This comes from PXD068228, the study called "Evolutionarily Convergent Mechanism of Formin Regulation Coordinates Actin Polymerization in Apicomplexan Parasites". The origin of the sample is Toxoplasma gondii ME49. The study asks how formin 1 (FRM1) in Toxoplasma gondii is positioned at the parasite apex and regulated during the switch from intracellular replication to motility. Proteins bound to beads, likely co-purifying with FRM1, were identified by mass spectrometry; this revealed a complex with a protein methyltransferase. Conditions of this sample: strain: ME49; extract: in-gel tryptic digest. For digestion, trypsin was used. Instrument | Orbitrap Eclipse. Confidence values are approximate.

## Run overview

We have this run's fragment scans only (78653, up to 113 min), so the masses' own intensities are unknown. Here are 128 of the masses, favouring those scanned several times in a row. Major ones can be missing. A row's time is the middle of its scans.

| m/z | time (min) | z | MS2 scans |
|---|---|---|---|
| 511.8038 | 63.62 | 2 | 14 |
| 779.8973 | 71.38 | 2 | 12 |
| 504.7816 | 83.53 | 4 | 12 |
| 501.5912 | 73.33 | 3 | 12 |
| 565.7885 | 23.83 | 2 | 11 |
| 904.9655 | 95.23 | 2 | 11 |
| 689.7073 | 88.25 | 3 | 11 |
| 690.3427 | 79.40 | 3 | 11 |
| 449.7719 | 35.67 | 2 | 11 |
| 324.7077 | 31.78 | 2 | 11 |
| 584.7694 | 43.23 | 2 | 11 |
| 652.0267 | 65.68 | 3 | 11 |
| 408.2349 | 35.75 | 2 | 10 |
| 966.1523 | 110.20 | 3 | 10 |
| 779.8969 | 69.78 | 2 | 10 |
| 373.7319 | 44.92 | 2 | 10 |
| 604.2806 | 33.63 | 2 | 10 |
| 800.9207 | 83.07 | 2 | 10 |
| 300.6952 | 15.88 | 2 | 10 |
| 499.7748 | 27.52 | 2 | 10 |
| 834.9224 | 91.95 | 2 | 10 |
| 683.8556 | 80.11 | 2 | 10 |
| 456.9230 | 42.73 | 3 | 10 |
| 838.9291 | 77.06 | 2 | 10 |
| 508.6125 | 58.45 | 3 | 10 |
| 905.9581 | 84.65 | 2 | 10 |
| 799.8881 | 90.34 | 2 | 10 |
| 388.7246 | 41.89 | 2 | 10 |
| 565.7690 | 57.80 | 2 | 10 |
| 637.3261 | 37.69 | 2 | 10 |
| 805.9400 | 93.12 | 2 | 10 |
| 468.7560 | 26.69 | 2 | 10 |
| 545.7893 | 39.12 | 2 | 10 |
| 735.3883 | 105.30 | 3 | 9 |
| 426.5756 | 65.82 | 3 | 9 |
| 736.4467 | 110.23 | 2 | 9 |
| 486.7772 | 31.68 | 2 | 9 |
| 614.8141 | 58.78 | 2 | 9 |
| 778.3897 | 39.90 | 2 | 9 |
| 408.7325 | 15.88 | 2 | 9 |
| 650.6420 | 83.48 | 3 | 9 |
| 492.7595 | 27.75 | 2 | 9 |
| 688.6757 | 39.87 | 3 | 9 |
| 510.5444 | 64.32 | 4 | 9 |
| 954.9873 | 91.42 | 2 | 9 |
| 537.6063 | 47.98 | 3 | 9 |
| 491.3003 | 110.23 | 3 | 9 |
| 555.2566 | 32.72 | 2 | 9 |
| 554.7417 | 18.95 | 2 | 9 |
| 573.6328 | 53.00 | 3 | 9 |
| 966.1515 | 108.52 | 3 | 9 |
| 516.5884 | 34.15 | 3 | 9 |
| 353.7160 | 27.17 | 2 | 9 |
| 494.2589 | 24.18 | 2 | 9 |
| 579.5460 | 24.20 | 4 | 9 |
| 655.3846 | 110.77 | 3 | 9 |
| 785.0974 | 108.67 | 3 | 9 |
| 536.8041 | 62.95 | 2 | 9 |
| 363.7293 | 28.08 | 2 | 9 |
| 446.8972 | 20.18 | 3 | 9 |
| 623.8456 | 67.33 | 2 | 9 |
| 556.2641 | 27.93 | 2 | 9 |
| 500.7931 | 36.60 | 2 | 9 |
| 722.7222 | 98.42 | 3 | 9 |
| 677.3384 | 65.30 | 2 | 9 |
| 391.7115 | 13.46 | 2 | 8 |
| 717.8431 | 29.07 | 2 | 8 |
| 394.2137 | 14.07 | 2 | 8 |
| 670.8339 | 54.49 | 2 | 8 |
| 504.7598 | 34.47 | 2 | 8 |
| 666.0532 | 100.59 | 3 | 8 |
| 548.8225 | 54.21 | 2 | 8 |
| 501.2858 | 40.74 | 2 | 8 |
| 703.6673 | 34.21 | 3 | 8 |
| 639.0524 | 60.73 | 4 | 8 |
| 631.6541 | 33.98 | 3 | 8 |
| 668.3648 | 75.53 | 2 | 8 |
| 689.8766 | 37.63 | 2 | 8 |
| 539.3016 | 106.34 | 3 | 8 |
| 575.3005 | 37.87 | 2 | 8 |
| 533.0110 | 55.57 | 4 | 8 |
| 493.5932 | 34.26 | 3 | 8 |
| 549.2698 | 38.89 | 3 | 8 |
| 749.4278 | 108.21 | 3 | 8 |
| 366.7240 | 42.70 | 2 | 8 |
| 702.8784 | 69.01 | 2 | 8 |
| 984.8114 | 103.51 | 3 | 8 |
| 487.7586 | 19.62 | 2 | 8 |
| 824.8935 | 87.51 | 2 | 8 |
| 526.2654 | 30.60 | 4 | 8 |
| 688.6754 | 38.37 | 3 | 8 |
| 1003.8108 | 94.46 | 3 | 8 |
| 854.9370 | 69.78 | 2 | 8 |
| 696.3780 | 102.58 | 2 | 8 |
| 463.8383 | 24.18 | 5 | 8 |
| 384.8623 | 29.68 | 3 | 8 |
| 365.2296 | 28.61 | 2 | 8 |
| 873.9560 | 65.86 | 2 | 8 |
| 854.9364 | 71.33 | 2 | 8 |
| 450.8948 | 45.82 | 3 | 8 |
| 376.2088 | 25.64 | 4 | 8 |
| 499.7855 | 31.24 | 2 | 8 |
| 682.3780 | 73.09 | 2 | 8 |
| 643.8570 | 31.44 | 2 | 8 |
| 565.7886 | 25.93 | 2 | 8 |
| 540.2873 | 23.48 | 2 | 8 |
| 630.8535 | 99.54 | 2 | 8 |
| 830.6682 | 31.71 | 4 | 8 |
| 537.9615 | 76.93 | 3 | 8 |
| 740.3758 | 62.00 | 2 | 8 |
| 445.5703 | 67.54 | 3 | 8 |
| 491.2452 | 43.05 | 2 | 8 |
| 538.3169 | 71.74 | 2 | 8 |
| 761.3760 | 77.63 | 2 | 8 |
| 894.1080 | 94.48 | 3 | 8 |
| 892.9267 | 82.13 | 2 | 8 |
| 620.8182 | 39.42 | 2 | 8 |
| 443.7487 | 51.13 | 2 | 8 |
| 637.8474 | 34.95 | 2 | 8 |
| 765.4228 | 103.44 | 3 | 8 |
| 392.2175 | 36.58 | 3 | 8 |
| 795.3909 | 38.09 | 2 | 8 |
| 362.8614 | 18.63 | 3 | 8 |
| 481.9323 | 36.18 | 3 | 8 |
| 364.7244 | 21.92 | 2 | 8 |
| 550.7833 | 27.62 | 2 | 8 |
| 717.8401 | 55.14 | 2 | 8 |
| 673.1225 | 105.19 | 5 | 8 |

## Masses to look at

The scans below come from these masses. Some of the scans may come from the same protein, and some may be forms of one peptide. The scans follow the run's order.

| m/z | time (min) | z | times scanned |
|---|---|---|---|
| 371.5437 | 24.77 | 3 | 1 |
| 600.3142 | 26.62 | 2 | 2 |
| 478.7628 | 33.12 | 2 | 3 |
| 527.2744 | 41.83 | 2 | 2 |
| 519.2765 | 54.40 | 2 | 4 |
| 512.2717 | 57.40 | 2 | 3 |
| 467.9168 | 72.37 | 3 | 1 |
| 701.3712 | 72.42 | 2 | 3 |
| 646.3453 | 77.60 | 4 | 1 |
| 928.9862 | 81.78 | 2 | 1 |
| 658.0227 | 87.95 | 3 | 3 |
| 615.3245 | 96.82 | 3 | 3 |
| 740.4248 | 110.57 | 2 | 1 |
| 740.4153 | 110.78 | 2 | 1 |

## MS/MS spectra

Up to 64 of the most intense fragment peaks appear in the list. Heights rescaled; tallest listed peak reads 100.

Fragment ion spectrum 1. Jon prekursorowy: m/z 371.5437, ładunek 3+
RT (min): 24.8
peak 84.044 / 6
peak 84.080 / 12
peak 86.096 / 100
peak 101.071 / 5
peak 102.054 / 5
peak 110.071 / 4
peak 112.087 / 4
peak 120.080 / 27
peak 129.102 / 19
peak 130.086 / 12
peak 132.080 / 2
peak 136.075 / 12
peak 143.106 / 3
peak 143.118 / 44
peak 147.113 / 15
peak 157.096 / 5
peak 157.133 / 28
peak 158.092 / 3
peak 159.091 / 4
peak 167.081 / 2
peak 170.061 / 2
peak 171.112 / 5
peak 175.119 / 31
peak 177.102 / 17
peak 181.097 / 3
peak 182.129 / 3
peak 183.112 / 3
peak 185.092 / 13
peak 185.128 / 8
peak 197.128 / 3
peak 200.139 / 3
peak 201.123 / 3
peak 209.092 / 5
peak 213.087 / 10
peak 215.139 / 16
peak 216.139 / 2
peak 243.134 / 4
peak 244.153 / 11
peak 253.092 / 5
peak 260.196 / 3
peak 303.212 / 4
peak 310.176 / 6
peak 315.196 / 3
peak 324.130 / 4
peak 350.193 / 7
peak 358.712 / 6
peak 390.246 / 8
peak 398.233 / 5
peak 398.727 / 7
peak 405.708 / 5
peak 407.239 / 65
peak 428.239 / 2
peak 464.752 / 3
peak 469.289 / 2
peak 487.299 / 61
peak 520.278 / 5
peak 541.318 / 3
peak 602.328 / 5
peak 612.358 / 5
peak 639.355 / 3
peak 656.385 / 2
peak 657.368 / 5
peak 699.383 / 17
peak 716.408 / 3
Assignments:
L/I immonium	86.096
R-17 immonium	112.087
internal-PS-28	157.096
a2	157.133
y1-17	158.092
internal-PS-18	167.081
y1	175.119
internal-PS	185.092
b2	185.128
internal-DP	213.087
y5^2+	315.196
y6^2+	358.712
y7-18^2+	398.233
y7-17^2+	398.727
y7^2+	407.239
y3-17	428.239
y8^2+	464.752
y4-17	541.318
y5-17	612.358
internal-PSALNR	639.355
y6-17	699.383
Likeliest peptide: ALDPSALNRR
Reliability: near certain
Competing matches: -
Source protein: Pyrroline-5-carboxylate reductase (TGME49_236070, S8ETF2)

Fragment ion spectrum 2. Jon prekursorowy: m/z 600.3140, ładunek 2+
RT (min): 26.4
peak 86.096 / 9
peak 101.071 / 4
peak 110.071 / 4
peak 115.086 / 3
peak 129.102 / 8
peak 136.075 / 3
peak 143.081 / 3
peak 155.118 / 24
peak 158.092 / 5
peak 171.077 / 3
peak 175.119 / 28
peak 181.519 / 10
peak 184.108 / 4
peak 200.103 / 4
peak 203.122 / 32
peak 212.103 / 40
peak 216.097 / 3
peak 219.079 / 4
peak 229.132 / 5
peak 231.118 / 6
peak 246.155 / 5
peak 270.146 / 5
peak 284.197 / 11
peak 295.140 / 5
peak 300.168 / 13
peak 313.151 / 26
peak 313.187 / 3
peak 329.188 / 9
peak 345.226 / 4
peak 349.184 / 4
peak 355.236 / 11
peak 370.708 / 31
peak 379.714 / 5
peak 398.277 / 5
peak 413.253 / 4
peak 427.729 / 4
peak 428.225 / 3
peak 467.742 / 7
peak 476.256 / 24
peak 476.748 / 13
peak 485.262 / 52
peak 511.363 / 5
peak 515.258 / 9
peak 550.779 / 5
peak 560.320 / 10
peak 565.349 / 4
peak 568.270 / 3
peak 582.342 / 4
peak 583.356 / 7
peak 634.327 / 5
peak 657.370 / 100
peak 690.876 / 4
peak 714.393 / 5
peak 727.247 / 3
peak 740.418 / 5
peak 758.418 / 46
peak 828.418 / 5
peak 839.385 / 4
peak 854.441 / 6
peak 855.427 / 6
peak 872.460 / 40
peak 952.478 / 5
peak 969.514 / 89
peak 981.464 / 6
Assignments:
Q immonium	101.071
y1-17	158.092
y1	175.119
internal-PN-28	184.108
a2	203.122
internal-PN	212.103
internal-NT	216.097
y2-17	229.132
b2	231.118
y2	246.155
internal-PNT-18	295.140
internal-PNT	313.151
y6^2+	329.188
y3	345.226
y7-18^2+	370.708
y7^2+	379.714
y8-18^2+	427.729
y8-17^2+	428.225
y9-18^2+	476.256
y9-17^2+	476.748
y9^2+	485.262
y10^2+	550.779
y5	560.320
y6	657.370
y7	758.418
y8-18	854.441
y8-17	855.427
y8	872.460
y9-17	952.478
y9	969.514
Likeliest peptide: VMPNTPSQVAR
Reliability: near certain
Competing matches: -
Source protein: Pyrroline-5-carboxylate reductase (TGME49_236070, S8ETF2)

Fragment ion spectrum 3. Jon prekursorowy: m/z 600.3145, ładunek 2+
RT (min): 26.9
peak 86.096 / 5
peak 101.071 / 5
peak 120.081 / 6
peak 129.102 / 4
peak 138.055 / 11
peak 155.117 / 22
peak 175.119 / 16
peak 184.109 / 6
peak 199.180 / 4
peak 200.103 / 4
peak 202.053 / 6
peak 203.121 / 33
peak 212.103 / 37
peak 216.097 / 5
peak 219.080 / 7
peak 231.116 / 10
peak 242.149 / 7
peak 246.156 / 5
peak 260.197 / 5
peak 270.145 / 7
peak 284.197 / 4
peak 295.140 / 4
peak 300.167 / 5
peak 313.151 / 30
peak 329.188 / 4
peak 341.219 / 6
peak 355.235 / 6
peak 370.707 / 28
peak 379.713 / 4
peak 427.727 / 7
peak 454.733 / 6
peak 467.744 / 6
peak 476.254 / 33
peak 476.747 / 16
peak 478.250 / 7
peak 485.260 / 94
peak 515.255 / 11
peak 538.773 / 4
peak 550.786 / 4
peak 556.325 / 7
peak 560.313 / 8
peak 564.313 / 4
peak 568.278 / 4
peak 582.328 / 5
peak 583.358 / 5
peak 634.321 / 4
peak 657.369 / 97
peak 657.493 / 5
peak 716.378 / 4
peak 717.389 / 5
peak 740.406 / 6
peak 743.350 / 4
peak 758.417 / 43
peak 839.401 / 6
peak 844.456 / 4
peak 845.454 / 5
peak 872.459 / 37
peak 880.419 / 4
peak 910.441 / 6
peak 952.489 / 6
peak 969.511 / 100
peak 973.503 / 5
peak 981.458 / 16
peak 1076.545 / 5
The same precursor as scan 2. The peaks in common include that scan's y6, y6^2+, y7, y7^2+, y8, y9, y9^2+ and y10^2+.
Assignments:
Q immonium	101.071
y1	175.119
internal-PN-28	184.109
a2	203.121
internal-PN	212.103
internal-NT	216.097
b2	231.116
y2	246.156
internal-PNT-18	295.140
internal-PNT	313.151
y6^2+	329.188
y7-18^2+	370.707
y7^2+	379.713
y8-18^2+	427.727
y9-18^2+	476.254
y9-17^2+	476.747
y9^2+	485.260
y10^2+	550.786
y5	560.313
y6	657.369
y7-18	740.406
y7	758.417
y8	872.459
y9-17	952.489
y9	969.511
Likeliest peptide: VMPNTPSQVAR
Reliability: near certain
Competing matches: -
Source protein: Pyrroline-5-carboxylate reductase (TGME49_236070, S8ETF2)

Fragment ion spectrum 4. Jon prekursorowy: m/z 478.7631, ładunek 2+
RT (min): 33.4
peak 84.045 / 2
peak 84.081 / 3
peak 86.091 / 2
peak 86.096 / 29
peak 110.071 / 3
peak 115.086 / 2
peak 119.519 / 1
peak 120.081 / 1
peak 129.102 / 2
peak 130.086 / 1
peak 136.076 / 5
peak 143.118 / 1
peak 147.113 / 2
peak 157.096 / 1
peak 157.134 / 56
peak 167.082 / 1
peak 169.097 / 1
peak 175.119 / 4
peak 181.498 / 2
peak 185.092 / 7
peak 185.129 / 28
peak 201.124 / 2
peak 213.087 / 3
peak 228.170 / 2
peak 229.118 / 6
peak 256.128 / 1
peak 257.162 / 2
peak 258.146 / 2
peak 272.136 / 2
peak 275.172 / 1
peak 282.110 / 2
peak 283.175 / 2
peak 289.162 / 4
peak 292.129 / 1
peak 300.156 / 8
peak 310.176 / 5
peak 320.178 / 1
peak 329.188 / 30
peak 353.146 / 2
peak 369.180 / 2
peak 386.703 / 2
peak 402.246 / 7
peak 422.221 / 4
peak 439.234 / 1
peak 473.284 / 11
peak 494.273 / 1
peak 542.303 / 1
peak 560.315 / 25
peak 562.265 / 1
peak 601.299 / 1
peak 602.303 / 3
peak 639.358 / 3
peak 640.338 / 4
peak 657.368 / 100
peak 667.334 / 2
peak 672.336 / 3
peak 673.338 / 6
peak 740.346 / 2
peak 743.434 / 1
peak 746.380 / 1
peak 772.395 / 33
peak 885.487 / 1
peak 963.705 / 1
Against scan 1, this peptide measures about 156.10 Da lighter. Recurring here: scan 1's b2 and y1. Shifted by that mass, divided by the ion's charge: that scan's y7^2+ to 329.188 (y6^2+ here), y8^2+ to 386.703 (y7^2+ here).
Assignments:
L/I immonium	86.096
internal-PS-28	157.096
a2	157.134
internal-PS-18	167.082
y1	175.119
internal-PS	185.092
b2	185.129
internal-LD-28	201.124
internal-DP	213.087
internal-LD	229.118
internal-PSA	256.128
y2-17	272.136
y2	289.162
b3	300.156
y6^2+	329.188
y7^2+	386.703
y3	402.246
y4	473.284
y5-18	542.303
y5	560.315
y6-18	639.358
y6-17	640.338
y6	657.368
y7	772.395
y8	885.487
Likeliest peptide: ALDPSALNR
Reliability: near certain
Competing matches: -
Source protein: Pyrroline-5-carboxylate reductase (TGME49_236070, S8ETF2)

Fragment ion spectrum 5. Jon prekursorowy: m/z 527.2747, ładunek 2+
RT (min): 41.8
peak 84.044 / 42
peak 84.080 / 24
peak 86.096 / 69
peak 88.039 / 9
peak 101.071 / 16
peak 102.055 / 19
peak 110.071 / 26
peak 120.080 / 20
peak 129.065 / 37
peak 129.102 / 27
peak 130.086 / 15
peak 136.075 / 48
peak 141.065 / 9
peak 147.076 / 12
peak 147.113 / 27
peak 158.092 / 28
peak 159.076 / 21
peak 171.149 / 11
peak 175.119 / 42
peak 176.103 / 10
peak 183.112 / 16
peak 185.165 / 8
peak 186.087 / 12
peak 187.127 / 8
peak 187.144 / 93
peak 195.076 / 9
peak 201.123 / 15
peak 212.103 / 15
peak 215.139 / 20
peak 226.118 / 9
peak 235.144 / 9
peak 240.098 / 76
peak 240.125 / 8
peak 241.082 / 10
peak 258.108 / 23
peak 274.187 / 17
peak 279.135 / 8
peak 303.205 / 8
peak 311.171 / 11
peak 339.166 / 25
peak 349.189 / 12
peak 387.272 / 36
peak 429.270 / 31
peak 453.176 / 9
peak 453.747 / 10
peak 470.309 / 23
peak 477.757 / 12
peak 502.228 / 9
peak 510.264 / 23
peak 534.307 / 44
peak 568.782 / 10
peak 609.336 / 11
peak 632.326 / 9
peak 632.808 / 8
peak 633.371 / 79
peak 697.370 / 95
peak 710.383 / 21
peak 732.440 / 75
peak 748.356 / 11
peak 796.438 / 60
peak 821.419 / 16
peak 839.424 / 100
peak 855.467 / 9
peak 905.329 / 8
Assignments:
E-18 immonium	84.044
L/I immonium	86.096
Q immonium	101.071
a1	102.055
Y immonium	136.075
y1-17	158.092
y1	175.119
b2-18	240.098
b2-17	241.082
b2	258.108
y2	274.187
b3-18	339.166
y5^2+	349.189
y3	387.272
y4-64	470.309
b4-18	502.228
y4	534.307
y5-64	633.371
y5	697.370
y6-64	732.440
y6	796.438
Likeliest peptide: EQVYM(+15.99)LVR
Reliability: near certain
Competing matches: -
Source protein: Pyrroline-5-carboxylate reductase (TGME49_236070, S8ETF2)

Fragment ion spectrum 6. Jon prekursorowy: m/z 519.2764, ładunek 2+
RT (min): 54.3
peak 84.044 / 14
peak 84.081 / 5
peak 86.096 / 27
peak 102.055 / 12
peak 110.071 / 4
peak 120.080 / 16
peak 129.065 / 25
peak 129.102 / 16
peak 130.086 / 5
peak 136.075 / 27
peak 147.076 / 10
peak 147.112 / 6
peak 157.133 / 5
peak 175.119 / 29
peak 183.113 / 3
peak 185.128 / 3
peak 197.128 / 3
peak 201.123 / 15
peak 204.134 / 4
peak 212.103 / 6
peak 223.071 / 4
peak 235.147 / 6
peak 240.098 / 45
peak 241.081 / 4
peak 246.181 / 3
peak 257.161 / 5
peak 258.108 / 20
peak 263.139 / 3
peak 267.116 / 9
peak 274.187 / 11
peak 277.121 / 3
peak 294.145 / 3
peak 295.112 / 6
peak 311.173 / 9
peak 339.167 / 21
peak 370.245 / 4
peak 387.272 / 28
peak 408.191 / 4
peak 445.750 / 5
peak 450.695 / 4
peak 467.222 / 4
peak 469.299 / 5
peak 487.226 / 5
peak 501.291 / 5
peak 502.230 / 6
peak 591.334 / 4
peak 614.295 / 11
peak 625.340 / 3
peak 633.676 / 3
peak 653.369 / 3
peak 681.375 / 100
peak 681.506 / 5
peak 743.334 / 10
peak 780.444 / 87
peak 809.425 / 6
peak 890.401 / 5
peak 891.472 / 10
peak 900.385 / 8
Relative to scan 5, the neutral mass is about 16.00 Da lighter. Shared peaks include that scan's b2, y1, y2 and y3. Shifted by that mass: scan 5's y5 to 681.375, y6 to 780.444.
Assignments:
E-18 immonium	84.044
L/I immonium	86.096
a1	102.055
Y immonium	136.075
y1	175.119
b2-18	240.098
b2-17	241.081
y2-17	257.161
b2	258.108
internal-VY	263.139
internal-YM-28	267.116
y2	274.187
internal-YM	295.112
b3-18	339.167
y3-17	370.245
y3	387.272
b4-18	502.230
y5	681.375
y6	780.444
y7-17	891.472
Likeliest peptide: EQVYMLVR
Reliability: near certain
Competing matches: -
Source protein: Pyrroline-5-carboxylate reductase (TGME49_236070, S8ETF2)

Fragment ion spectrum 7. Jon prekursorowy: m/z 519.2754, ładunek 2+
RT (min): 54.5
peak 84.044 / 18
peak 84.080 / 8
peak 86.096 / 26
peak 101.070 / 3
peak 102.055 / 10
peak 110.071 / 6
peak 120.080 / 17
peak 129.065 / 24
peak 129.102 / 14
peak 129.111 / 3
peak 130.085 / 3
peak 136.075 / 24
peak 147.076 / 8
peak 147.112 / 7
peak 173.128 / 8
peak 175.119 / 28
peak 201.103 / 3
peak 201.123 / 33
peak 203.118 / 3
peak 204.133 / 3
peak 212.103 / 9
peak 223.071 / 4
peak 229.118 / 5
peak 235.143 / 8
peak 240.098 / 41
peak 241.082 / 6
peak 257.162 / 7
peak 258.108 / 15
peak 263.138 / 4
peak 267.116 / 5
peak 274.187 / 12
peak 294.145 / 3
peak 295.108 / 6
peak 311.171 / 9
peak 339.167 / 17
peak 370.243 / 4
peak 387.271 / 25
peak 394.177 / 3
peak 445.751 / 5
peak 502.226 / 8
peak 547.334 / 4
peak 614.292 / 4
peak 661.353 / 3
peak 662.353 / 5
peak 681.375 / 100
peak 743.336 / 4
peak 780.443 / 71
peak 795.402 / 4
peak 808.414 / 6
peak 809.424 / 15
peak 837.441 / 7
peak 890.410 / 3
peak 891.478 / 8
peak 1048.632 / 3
The same precursor as scan 6 and at about the same time. Shared peaks include that scan's b2, y1, y2, y3, y5 and y6.
Assignments:
E-18 immonium	84.044
L/I immonium	86.096
Q immonium	101.070
a1	102.055
Y immonium	136.075
y1	175.119
internal-VY-28	235.143
b2-18	240.098
b2-17	241.082
y2-17	257.162
b2	258.108
internal-VY	263.138
internal-YM-28	267.116
y2	274.187
internal-YM	295.108
b3-18	339.167
y3-17	370.243
y3	387.271
internal-VYM	394.177
b4-18	502.226
y5	681.375
y6	780.443
y7-17	891.478
Likeliest peptide: EQVYMLVR
Reliability: near certain
Competing matches: -
Source protein: Pyrroline-5-carboxylate reductase (TGME49_236070, S8ETF2)

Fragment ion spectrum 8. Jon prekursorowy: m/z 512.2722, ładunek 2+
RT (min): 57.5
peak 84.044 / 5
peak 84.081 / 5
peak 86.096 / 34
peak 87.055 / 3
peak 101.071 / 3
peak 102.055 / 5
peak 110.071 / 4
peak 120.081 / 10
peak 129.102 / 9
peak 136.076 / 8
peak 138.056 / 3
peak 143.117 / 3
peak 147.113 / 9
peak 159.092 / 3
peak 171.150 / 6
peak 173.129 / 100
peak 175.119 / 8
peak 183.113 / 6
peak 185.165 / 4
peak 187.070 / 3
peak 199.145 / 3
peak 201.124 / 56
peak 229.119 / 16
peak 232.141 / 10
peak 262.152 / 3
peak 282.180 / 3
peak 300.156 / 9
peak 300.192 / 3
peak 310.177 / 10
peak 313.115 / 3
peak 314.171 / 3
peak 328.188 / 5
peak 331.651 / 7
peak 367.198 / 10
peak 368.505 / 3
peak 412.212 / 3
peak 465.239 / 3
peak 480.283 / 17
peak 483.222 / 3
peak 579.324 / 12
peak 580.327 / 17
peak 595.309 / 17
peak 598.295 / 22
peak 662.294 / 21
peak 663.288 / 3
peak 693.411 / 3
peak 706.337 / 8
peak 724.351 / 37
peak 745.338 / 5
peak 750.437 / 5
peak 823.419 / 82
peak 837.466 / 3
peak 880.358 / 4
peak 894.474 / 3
Assignments:
E-18 immonium	84.044
K-17 immonium	84.081
L/I immonium	86.096
E immonium	102.055
y1-18	129.102
Y immonium	136.076
y1	147.113
a2	173.129
b2-18	183.113
b2	201.124
internal-VE	229.119
b3-18	282.180
b3	300.192
y2	310.177
y3	367.198
y7^2+	412.212
y4	480.283
y5	595.309
y6-18	706.337
y6	724.351
y7	823.419
Likeliest peptide: SLVEDLGYK
Reliability: near certain
Competing matches: -
Source protein: Pyrroline-5-carboxylate reductase (TGME49_236070, S8ETF2)

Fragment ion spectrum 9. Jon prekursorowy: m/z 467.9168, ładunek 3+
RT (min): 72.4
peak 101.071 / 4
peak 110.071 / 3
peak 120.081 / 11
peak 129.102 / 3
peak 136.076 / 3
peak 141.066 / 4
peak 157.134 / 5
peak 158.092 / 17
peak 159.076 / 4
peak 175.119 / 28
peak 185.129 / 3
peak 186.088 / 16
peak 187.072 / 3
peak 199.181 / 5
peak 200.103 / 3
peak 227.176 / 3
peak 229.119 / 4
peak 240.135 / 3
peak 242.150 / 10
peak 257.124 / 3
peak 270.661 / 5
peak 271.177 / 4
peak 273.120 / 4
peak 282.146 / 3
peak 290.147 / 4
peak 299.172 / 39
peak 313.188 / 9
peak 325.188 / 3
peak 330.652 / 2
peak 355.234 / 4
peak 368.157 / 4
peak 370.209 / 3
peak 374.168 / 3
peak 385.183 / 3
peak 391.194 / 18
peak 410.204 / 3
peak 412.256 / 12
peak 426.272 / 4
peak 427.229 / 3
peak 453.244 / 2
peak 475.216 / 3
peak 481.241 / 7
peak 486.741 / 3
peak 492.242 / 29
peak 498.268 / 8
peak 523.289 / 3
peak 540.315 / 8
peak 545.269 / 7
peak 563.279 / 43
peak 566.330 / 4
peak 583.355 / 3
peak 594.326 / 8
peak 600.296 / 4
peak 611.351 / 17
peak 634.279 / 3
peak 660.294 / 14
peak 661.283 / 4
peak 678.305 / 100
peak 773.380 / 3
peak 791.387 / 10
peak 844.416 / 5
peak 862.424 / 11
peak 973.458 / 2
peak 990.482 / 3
Assignments:
Q immonium	101.071
internal-AI-28	157.134
a2	158.092
internal-DA-28	159.076
y1	175.119
internal-AI	185.129
b2	186.088
internal-DA	187.072
internal-II-28	199.181
internal-QA	200.103
internal-II	227.176
internal-ID	229.119
internal-IQ	242.150
a3	271.177
y2-17	273.120
y5^2+	282.146
y2	290.147
b3	299.172
internal-IQA	313.188
y6-18^2+	330.652
internal-IIQ	355.234
y3-17	374.168
y3	391.194
b4	412.256
internal-AIIQ	426.272
y4-17	475.216
y9-18^2+	486.741
y4	492.242
b5-17	523.289
b5	540.315
y5-18	545.269
y5	563.279
a6	583.355
b6-17	594.326
b6	611.351
y6-18	660.294
y6-17	661.283
y6	678.305
y7-18	773.380
y7	791.387
y8-18	844.416
y8	862.424
y9-17	973.458
y9	990.482
Likeliest peptide: NAIIQAIDATTDR
Reliability: near certain
Competing matches: -
Source protein: Pyrroline-5-carboxylate reductase (TGME49_236070, S8ETF2)

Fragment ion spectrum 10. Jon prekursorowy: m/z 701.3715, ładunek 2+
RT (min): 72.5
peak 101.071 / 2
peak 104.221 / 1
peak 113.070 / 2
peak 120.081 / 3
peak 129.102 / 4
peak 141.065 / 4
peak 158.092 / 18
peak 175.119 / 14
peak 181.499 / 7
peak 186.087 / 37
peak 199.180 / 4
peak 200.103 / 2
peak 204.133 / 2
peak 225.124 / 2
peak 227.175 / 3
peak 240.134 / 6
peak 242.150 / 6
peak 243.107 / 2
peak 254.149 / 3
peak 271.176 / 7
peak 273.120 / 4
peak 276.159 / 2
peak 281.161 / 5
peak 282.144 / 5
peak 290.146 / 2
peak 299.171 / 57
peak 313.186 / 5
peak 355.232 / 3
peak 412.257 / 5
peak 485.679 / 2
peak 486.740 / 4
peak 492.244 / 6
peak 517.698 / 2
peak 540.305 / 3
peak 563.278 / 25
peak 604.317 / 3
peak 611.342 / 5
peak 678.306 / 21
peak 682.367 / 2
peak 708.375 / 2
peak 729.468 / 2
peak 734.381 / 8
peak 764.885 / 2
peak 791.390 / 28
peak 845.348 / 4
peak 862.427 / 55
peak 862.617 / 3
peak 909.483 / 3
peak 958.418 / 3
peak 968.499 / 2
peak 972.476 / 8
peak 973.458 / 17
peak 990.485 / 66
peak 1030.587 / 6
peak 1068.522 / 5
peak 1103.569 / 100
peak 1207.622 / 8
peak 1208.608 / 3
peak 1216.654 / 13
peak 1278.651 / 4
The same neutral mass as scan 9, at another charge and at about the same time. Shared peaks include scan 9's y1, y2, y4, y5, y6, y7, y8 and y9.
Assignments:
Q immonium	101.071
a2	158.092
y1	175.119
b2	186.087
internal-II-28	199.180
internal-QA	200.103
internal-II	227.175
internal-IQ	242.150
a3	271.176
y2-17	273.120
b3-18	281.161
b3-17	282.144
y2	290.146
b3	299.171
internal-IQA	313.186
internal-IIQ	355.232
b4	412.257
y9-18^2+	486.740
y4	492.244
y5	563.278
y6	678.306
y7	791.390
y8	862.427
y9-18	972.476
y9-17	973.458
y9	990.485
y10	1103.569
y11	1216.654
Likeliest peptide: NAIIQAIDATTDR
Reliability: near certain
Competing matches: -
Source protein: Pyrroline-5-carboxylate reductase (TGME49_236070, S8ETF2)

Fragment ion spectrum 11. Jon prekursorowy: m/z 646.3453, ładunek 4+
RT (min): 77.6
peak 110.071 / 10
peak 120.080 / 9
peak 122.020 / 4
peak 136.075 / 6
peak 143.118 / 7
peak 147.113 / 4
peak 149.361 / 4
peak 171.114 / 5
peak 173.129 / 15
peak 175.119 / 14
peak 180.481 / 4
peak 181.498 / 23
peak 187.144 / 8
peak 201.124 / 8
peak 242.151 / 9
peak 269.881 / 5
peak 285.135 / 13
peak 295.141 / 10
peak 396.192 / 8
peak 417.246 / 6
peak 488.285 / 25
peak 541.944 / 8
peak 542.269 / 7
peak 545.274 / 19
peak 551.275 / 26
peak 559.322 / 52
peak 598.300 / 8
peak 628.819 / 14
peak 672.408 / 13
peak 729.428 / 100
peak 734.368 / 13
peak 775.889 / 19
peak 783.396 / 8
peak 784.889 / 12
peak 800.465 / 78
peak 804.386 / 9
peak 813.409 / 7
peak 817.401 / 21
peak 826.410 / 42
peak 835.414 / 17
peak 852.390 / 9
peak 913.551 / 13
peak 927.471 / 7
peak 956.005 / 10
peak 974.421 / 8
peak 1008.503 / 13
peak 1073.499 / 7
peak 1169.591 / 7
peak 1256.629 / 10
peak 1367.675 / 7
Assignments:
H immonium	110.071
F immonium	120.080
internal-GI-28	143.118
internal-GI	171.114
internal-VT-28	173.129
y1	175.119
internal-VT	201.124
internal-IAG	242.151
b2	285.135
y3	417.246
y4	488.285
y5	559.322
b5	598.300
b11^2+	628.819
y6	672.408
y7	729.428
b14^2+	734.368
b15-18^2+	775.889
b15^2+	784.889
y8	800.465
b16-18^2+	826.410
b16^2+	835.414
y9	913.551
b18^2+	927.471
b10	1169.591
b11	1256.629
Likeliest peptide: HFAELKDQVTSPGGTTIAGIAALER
Reliability: near certain
Competing matches: -
Source protein: Pyrroline-5-carboxylate reductase (TGME49_236070, S8ETF2)

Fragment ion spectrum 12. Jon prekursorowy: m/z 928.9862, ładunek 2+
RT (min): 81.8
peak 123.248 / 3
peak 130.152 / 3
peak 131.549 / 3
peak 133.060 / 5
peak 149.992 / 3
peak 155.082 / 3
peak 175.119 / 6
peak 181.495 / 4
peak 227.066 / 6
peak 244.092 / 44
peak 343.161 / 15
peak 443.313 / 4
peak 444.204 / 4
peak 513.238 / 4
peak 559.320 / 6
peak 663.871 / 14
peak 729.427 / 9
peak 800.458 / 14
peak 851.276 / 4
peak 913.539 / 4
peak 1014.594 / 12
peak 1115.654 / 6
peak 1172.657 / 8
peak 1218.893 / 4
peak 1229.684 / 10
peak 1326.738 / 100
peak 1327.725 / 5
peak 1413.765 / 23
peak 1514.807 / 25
Relative to scan 11, the neutral mass is about 725.39 Da lighter. Shared peaks include scan 11's y1, y5, y7, y8 and y9. Shifted by that mass: that scan's b10 to 444.204 (b4 here).
Assignments:
internal-PG	155.082
y1	175.119
b2-17	227.066
b2	244.092
b3	343.161
b4	444.204
y5	559.320
y14^2+	663.871
y7	729.427
y8	800.458
y9	913.539
y10	1014.594
y11	1115.654
y12	1172.657
y13	1229.684
y14	1326.738
y15	1413.765
y16	1514.807
Likeliest peptide: DQVTSPGGTTIAGIAALER
Reliability: near certain
Competing matches: -
Source protein: Pyrroline-5-carboxylate reductase (TGME49_236070, S8ETF2)

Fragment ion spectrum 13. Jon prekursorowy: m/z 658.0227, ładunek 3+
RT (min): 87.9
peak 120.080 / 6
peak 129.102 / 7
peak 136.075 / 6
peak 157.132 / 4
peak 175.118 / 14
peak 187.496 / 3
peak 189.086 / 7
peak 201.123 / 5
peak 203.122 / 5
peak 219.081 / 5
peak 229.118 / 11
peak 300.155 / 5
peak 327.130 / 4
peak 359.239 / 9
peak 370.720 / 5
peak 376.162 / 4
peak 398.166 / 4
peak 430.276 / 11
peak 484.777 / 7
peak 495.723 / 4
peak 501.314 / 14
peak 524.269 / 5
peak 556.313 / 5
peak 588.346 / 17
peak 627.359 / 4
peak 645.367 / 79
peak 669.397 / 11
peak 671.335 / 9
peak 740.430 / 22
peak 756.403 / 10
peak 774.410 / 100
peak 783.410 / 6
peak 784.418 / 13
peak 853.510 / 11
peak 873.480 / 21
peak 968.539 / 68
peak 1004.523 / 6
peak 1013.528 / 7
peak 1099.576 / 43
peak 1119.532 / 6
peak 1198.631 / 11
Assignments:
y1	175.118
internal-DL-28	201.123
internal-DL	229.118
internal-DLA	300.155
y3	359.239
b7^2+	370.720
y4	430.276
b9^2+	484.777
y5	501.314
b5	556.313
y6	588.346
y7-18	627.359
y7	645.367
b6	669.397
b7	740.430
y8-18	756.403
y8	774.410
b8	853.510
y9	873.480
b9	968.539
y10	1004.523
b10	1099.576
y11	1119.532
b11	1198.631
Likeliest peptide: KLAQDLALDMVEGSAALAR
Reliability: near certain
Competing matches: -
Source protein: Pyrroline-5-carboxylate reductase (TGME49_236070, S8ETF2)

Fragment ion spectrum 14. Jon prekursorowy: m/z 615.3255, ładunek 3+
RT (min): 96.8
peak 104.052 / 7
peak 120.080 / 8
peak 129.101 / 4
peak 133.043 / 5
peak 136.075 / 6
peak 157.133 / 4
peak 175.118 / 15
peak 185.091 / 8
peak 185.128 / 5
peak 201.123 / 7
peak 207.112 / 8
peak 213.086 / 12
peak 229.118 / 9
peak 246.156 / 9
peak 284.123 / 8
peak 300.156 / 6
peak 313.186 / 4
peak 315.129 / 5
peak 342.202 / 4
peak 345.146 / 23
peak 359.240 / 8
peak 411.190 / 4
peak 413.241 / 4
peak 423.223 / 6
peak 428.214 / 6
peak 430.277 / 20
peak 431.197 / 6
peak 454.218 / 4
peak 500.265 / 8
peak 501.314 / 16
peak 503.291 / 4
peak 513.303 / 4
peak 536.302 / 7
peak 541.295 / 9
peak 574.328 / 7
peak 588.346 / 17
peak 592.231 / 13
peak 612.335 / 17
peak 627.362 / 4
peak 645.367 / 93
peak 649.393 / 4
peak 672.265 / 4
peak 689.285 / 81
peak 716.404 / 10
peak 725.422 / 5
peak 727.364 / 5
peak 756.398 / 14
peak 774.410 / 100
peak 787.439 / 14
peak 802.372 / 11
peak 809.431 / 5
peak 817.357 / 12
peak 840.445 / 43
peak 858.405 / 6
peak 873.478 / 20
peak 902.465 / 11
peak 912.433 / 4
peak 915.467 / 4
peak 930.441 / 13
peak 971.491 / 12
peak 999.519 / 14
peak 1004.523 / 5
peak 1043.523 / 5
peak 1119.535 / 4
Relative to scan 13, this peptide measures about 128.09 Da lighter. Shared peaks include that scan's y4, y5, y6, y7, y8, y9, y10 and y11. Shifted by that mass: that scan's b5 to 428.214 (b4 here), b6 to 541.295 (b5 here), b7 to 612.335 (b6 here), b8 to 725.422 (b7 here), b9 to 840.445 (b8 here).
Assignments:
M immonium	104.052
a2	157.133
y1	175.118
b2	185.128
internal-DL-28	201.123
internal-DL	229.118
y2	246.156
internal-DLA	300.156
b3	313.186
internal-AQD	315.129
y3	359.240
b4-17	411.190
internal-DLAL	413.241
b4	428.214
y4	430.277
internal-ALDM	431.197
y5	501.314
a5	513.303
b5	541.295
y6	588.346
b6	612.335
y7-18	627.362
y7	645.367
b7	725.422
y8-18	756.398
y8	774.410
b8	840.445
y9	873.478
b9	971.491
y10	1004.523
y11	1119.535
Likeliest peptide: LAQDLALDMVEGSAALAR
Reliability: near certain
Competing matches: -
Source protein: Pyrroline-5-carboxylate reductase (TGME49_236070, S8ETF2)
Likely also present: SFC(+57.02)PPVELLIPPC(+57.02)C(+57.02)R (3+), giving y4 592.231, y5 689.285, y6 802.372, b7 817.357, b8 930.441, b9 1043.523

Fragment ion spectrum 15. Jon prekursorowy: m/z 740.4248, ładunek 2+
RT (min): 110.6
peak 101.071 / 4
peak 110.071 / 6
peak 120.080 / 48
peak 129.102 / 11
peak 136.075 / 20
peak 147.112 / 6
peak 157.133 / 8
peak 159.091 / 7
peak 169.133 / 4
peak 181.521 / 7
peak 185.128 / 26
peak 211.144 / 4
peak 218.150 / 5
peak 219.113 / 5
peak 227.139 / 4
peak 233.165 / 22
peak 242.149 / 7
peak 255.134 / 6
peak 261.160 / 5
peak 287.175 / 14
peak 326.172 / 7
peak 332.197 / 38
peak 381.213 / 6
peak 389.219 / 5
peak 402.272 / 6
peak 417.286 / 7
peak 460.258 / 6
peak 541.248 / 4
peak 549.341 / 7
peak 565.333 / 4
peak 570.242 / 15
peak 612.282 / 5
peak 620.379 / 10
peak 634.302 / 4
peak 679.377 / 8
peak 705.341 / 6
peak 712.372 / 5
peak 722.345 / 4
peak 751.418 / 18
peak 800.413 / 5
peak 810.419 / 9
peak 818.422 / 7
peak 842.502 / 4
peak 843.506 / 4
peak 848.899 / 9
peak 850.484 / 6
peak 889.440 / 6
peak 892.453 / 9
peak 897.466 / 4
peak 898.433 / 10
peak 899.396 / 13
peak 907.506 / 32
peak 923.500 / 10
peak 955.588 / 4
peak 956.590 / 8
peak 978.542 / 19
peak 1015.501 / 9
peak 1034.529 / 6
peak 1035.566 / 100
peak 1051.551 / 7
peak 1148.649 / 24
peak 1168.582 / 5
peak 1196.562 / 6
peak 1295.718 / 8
Assignments:
F immonium	120.080
y1-18	129.102
y1	147.112
a2	157.133
b2	185.128
y2	218.150
internal-AF	219.113
internal-FI-28	233.165
internal-IGA	242.149
internal-FI	261.160
b3	332.197
internal-AFIG	389.219
y4	402.272
y5	549.341
y6	620.379
y7	751.418
y8	850.484
y9	907.506
y10	978.542
y11	1035.566
y12	1148.649
y13	1295.718
Likeliest peptide: IAFIGAGVMAFALAK
Reliability: near certain
Competing matches: -
Source protein: Pyrroline-5-carboxylate reductase (TGME49_236070, S8ETF2)

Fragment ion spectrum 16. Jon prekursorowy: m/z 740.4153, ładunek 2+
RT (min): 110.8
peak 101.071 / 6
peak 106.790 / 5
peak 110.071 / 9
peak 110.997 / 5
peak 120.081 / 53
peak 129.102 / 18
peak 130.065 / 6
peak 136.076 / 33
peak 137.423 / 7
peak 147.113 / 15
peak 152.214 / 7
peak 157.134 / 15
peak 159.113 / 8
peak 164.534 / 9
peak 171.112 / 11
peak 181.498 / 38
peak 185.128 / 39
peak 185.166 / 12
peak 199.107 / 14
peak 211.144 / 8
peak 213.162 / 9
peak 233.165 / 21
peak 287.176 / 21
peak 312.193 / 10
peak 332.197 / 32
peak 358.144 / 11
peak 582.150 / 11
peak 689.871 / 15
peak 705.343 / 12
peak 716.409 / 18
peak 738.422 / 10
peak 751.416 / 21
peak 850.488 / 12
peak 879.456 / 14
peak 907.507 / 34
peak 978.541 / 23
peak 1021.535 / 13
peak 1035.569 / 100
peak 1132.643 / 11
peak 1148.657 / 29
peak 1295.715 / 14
Same precursor as scan 15 and at about the same time. The peaks in common include that scan's y1, y7, y8, y9, y10, y11, y12 and y13.
Assignments:
F immonium	120.081
y1-18	129.102
y1	147.113
a2	157.134
internal-IG	171.112
b2	185.128
b3	332.197
y7	751.416
y8	850.488
y9	907.507
y10	978.541
y11	1035.569
y12	1148.657
y13	1295.715
Likeliest peptide: IAFIGAGVMAFALAK
Reliability: very likely
Competing matches: -
Source protein: Pyrroline-5-carboxylate reductase (TGME49_236070, S8ETF2)

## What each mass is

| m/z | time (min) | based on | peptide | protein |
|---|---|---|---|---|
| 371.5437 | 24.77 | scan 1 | ALDPSALNRR | Pyrroline-5-carboxylate reductase (S8ETF2) |
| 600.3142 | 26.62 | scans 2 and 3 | VMPNTPSQVAR | Pyrroline-5-carboxylate reductase (S8ETF2) |
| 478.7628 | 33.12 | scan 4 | ALDPSALNR | Pyrroline-5-carboxylate reductase (S8ETF2) |
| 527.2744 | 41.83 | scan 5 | EQVYM(+15.99)LVR | Pyrroline-5-carboxylate reductase (S8ETF2) |
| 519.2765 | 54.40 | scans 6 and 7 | EQVYMLVR | Pyrroline-5-carboxylate reductase (S8ETF2) |
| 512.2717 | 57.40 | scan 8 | SLVEDLGYK | Pyrroline-5-carboxylate reductase (S8ETF2) |
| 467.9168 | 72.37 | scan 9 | NAIIQAIDATTDR | Pyrroline-5-carboxylate reductase (S8ETF2) |
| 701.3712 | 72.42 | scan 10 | NAIIQAIDATTDR | Pyrroline-5-carboxylate reductase (S8ETF2) |
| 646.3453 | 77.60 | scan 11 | HFAELKDQVTSPGGTTIAGIAALER | Pyrroline-5-carboxylate reductase (S8ETF2) |
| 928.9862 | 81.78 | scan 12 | DQVTSPGGTTIAGIAALER | Pyrroline-5-carboxylate reductase (S8ETF2) |
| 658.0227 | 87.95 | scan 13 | KLAQDLALDMVEGSAALAR | Pyrroline-5-carboxylate reductase (S8ETF2) |
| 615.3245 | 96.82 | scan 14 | LAQDLALDMVEGSAALAR | Pyrroline-5-carboxylate reductase (S8ETF2) |
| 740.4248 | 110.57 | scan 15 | IAFIGAGVMAFALAK | Pyrroline-5-carboxylate reductase (S8ETF2) |
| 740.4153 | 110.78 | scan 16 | IAFIGAGVMAFALAK | Pyrroline-5-carboxylate reductase (S8ETF2) |

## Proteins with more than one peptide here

- Scans 1, 2, 3, 4, 5, 6, 7, 8, 9, 10, 11, 12, 13, 14, 15 and 16: 11 peptides of Pyrroline-5-carboxylate reductase (TGME49_236070, S8ETF2). These scans cover residues 70-84, 95-102, 108-116, 172-181, 185-195, 265-283, 290-314 and 319-331 of its 337 residues.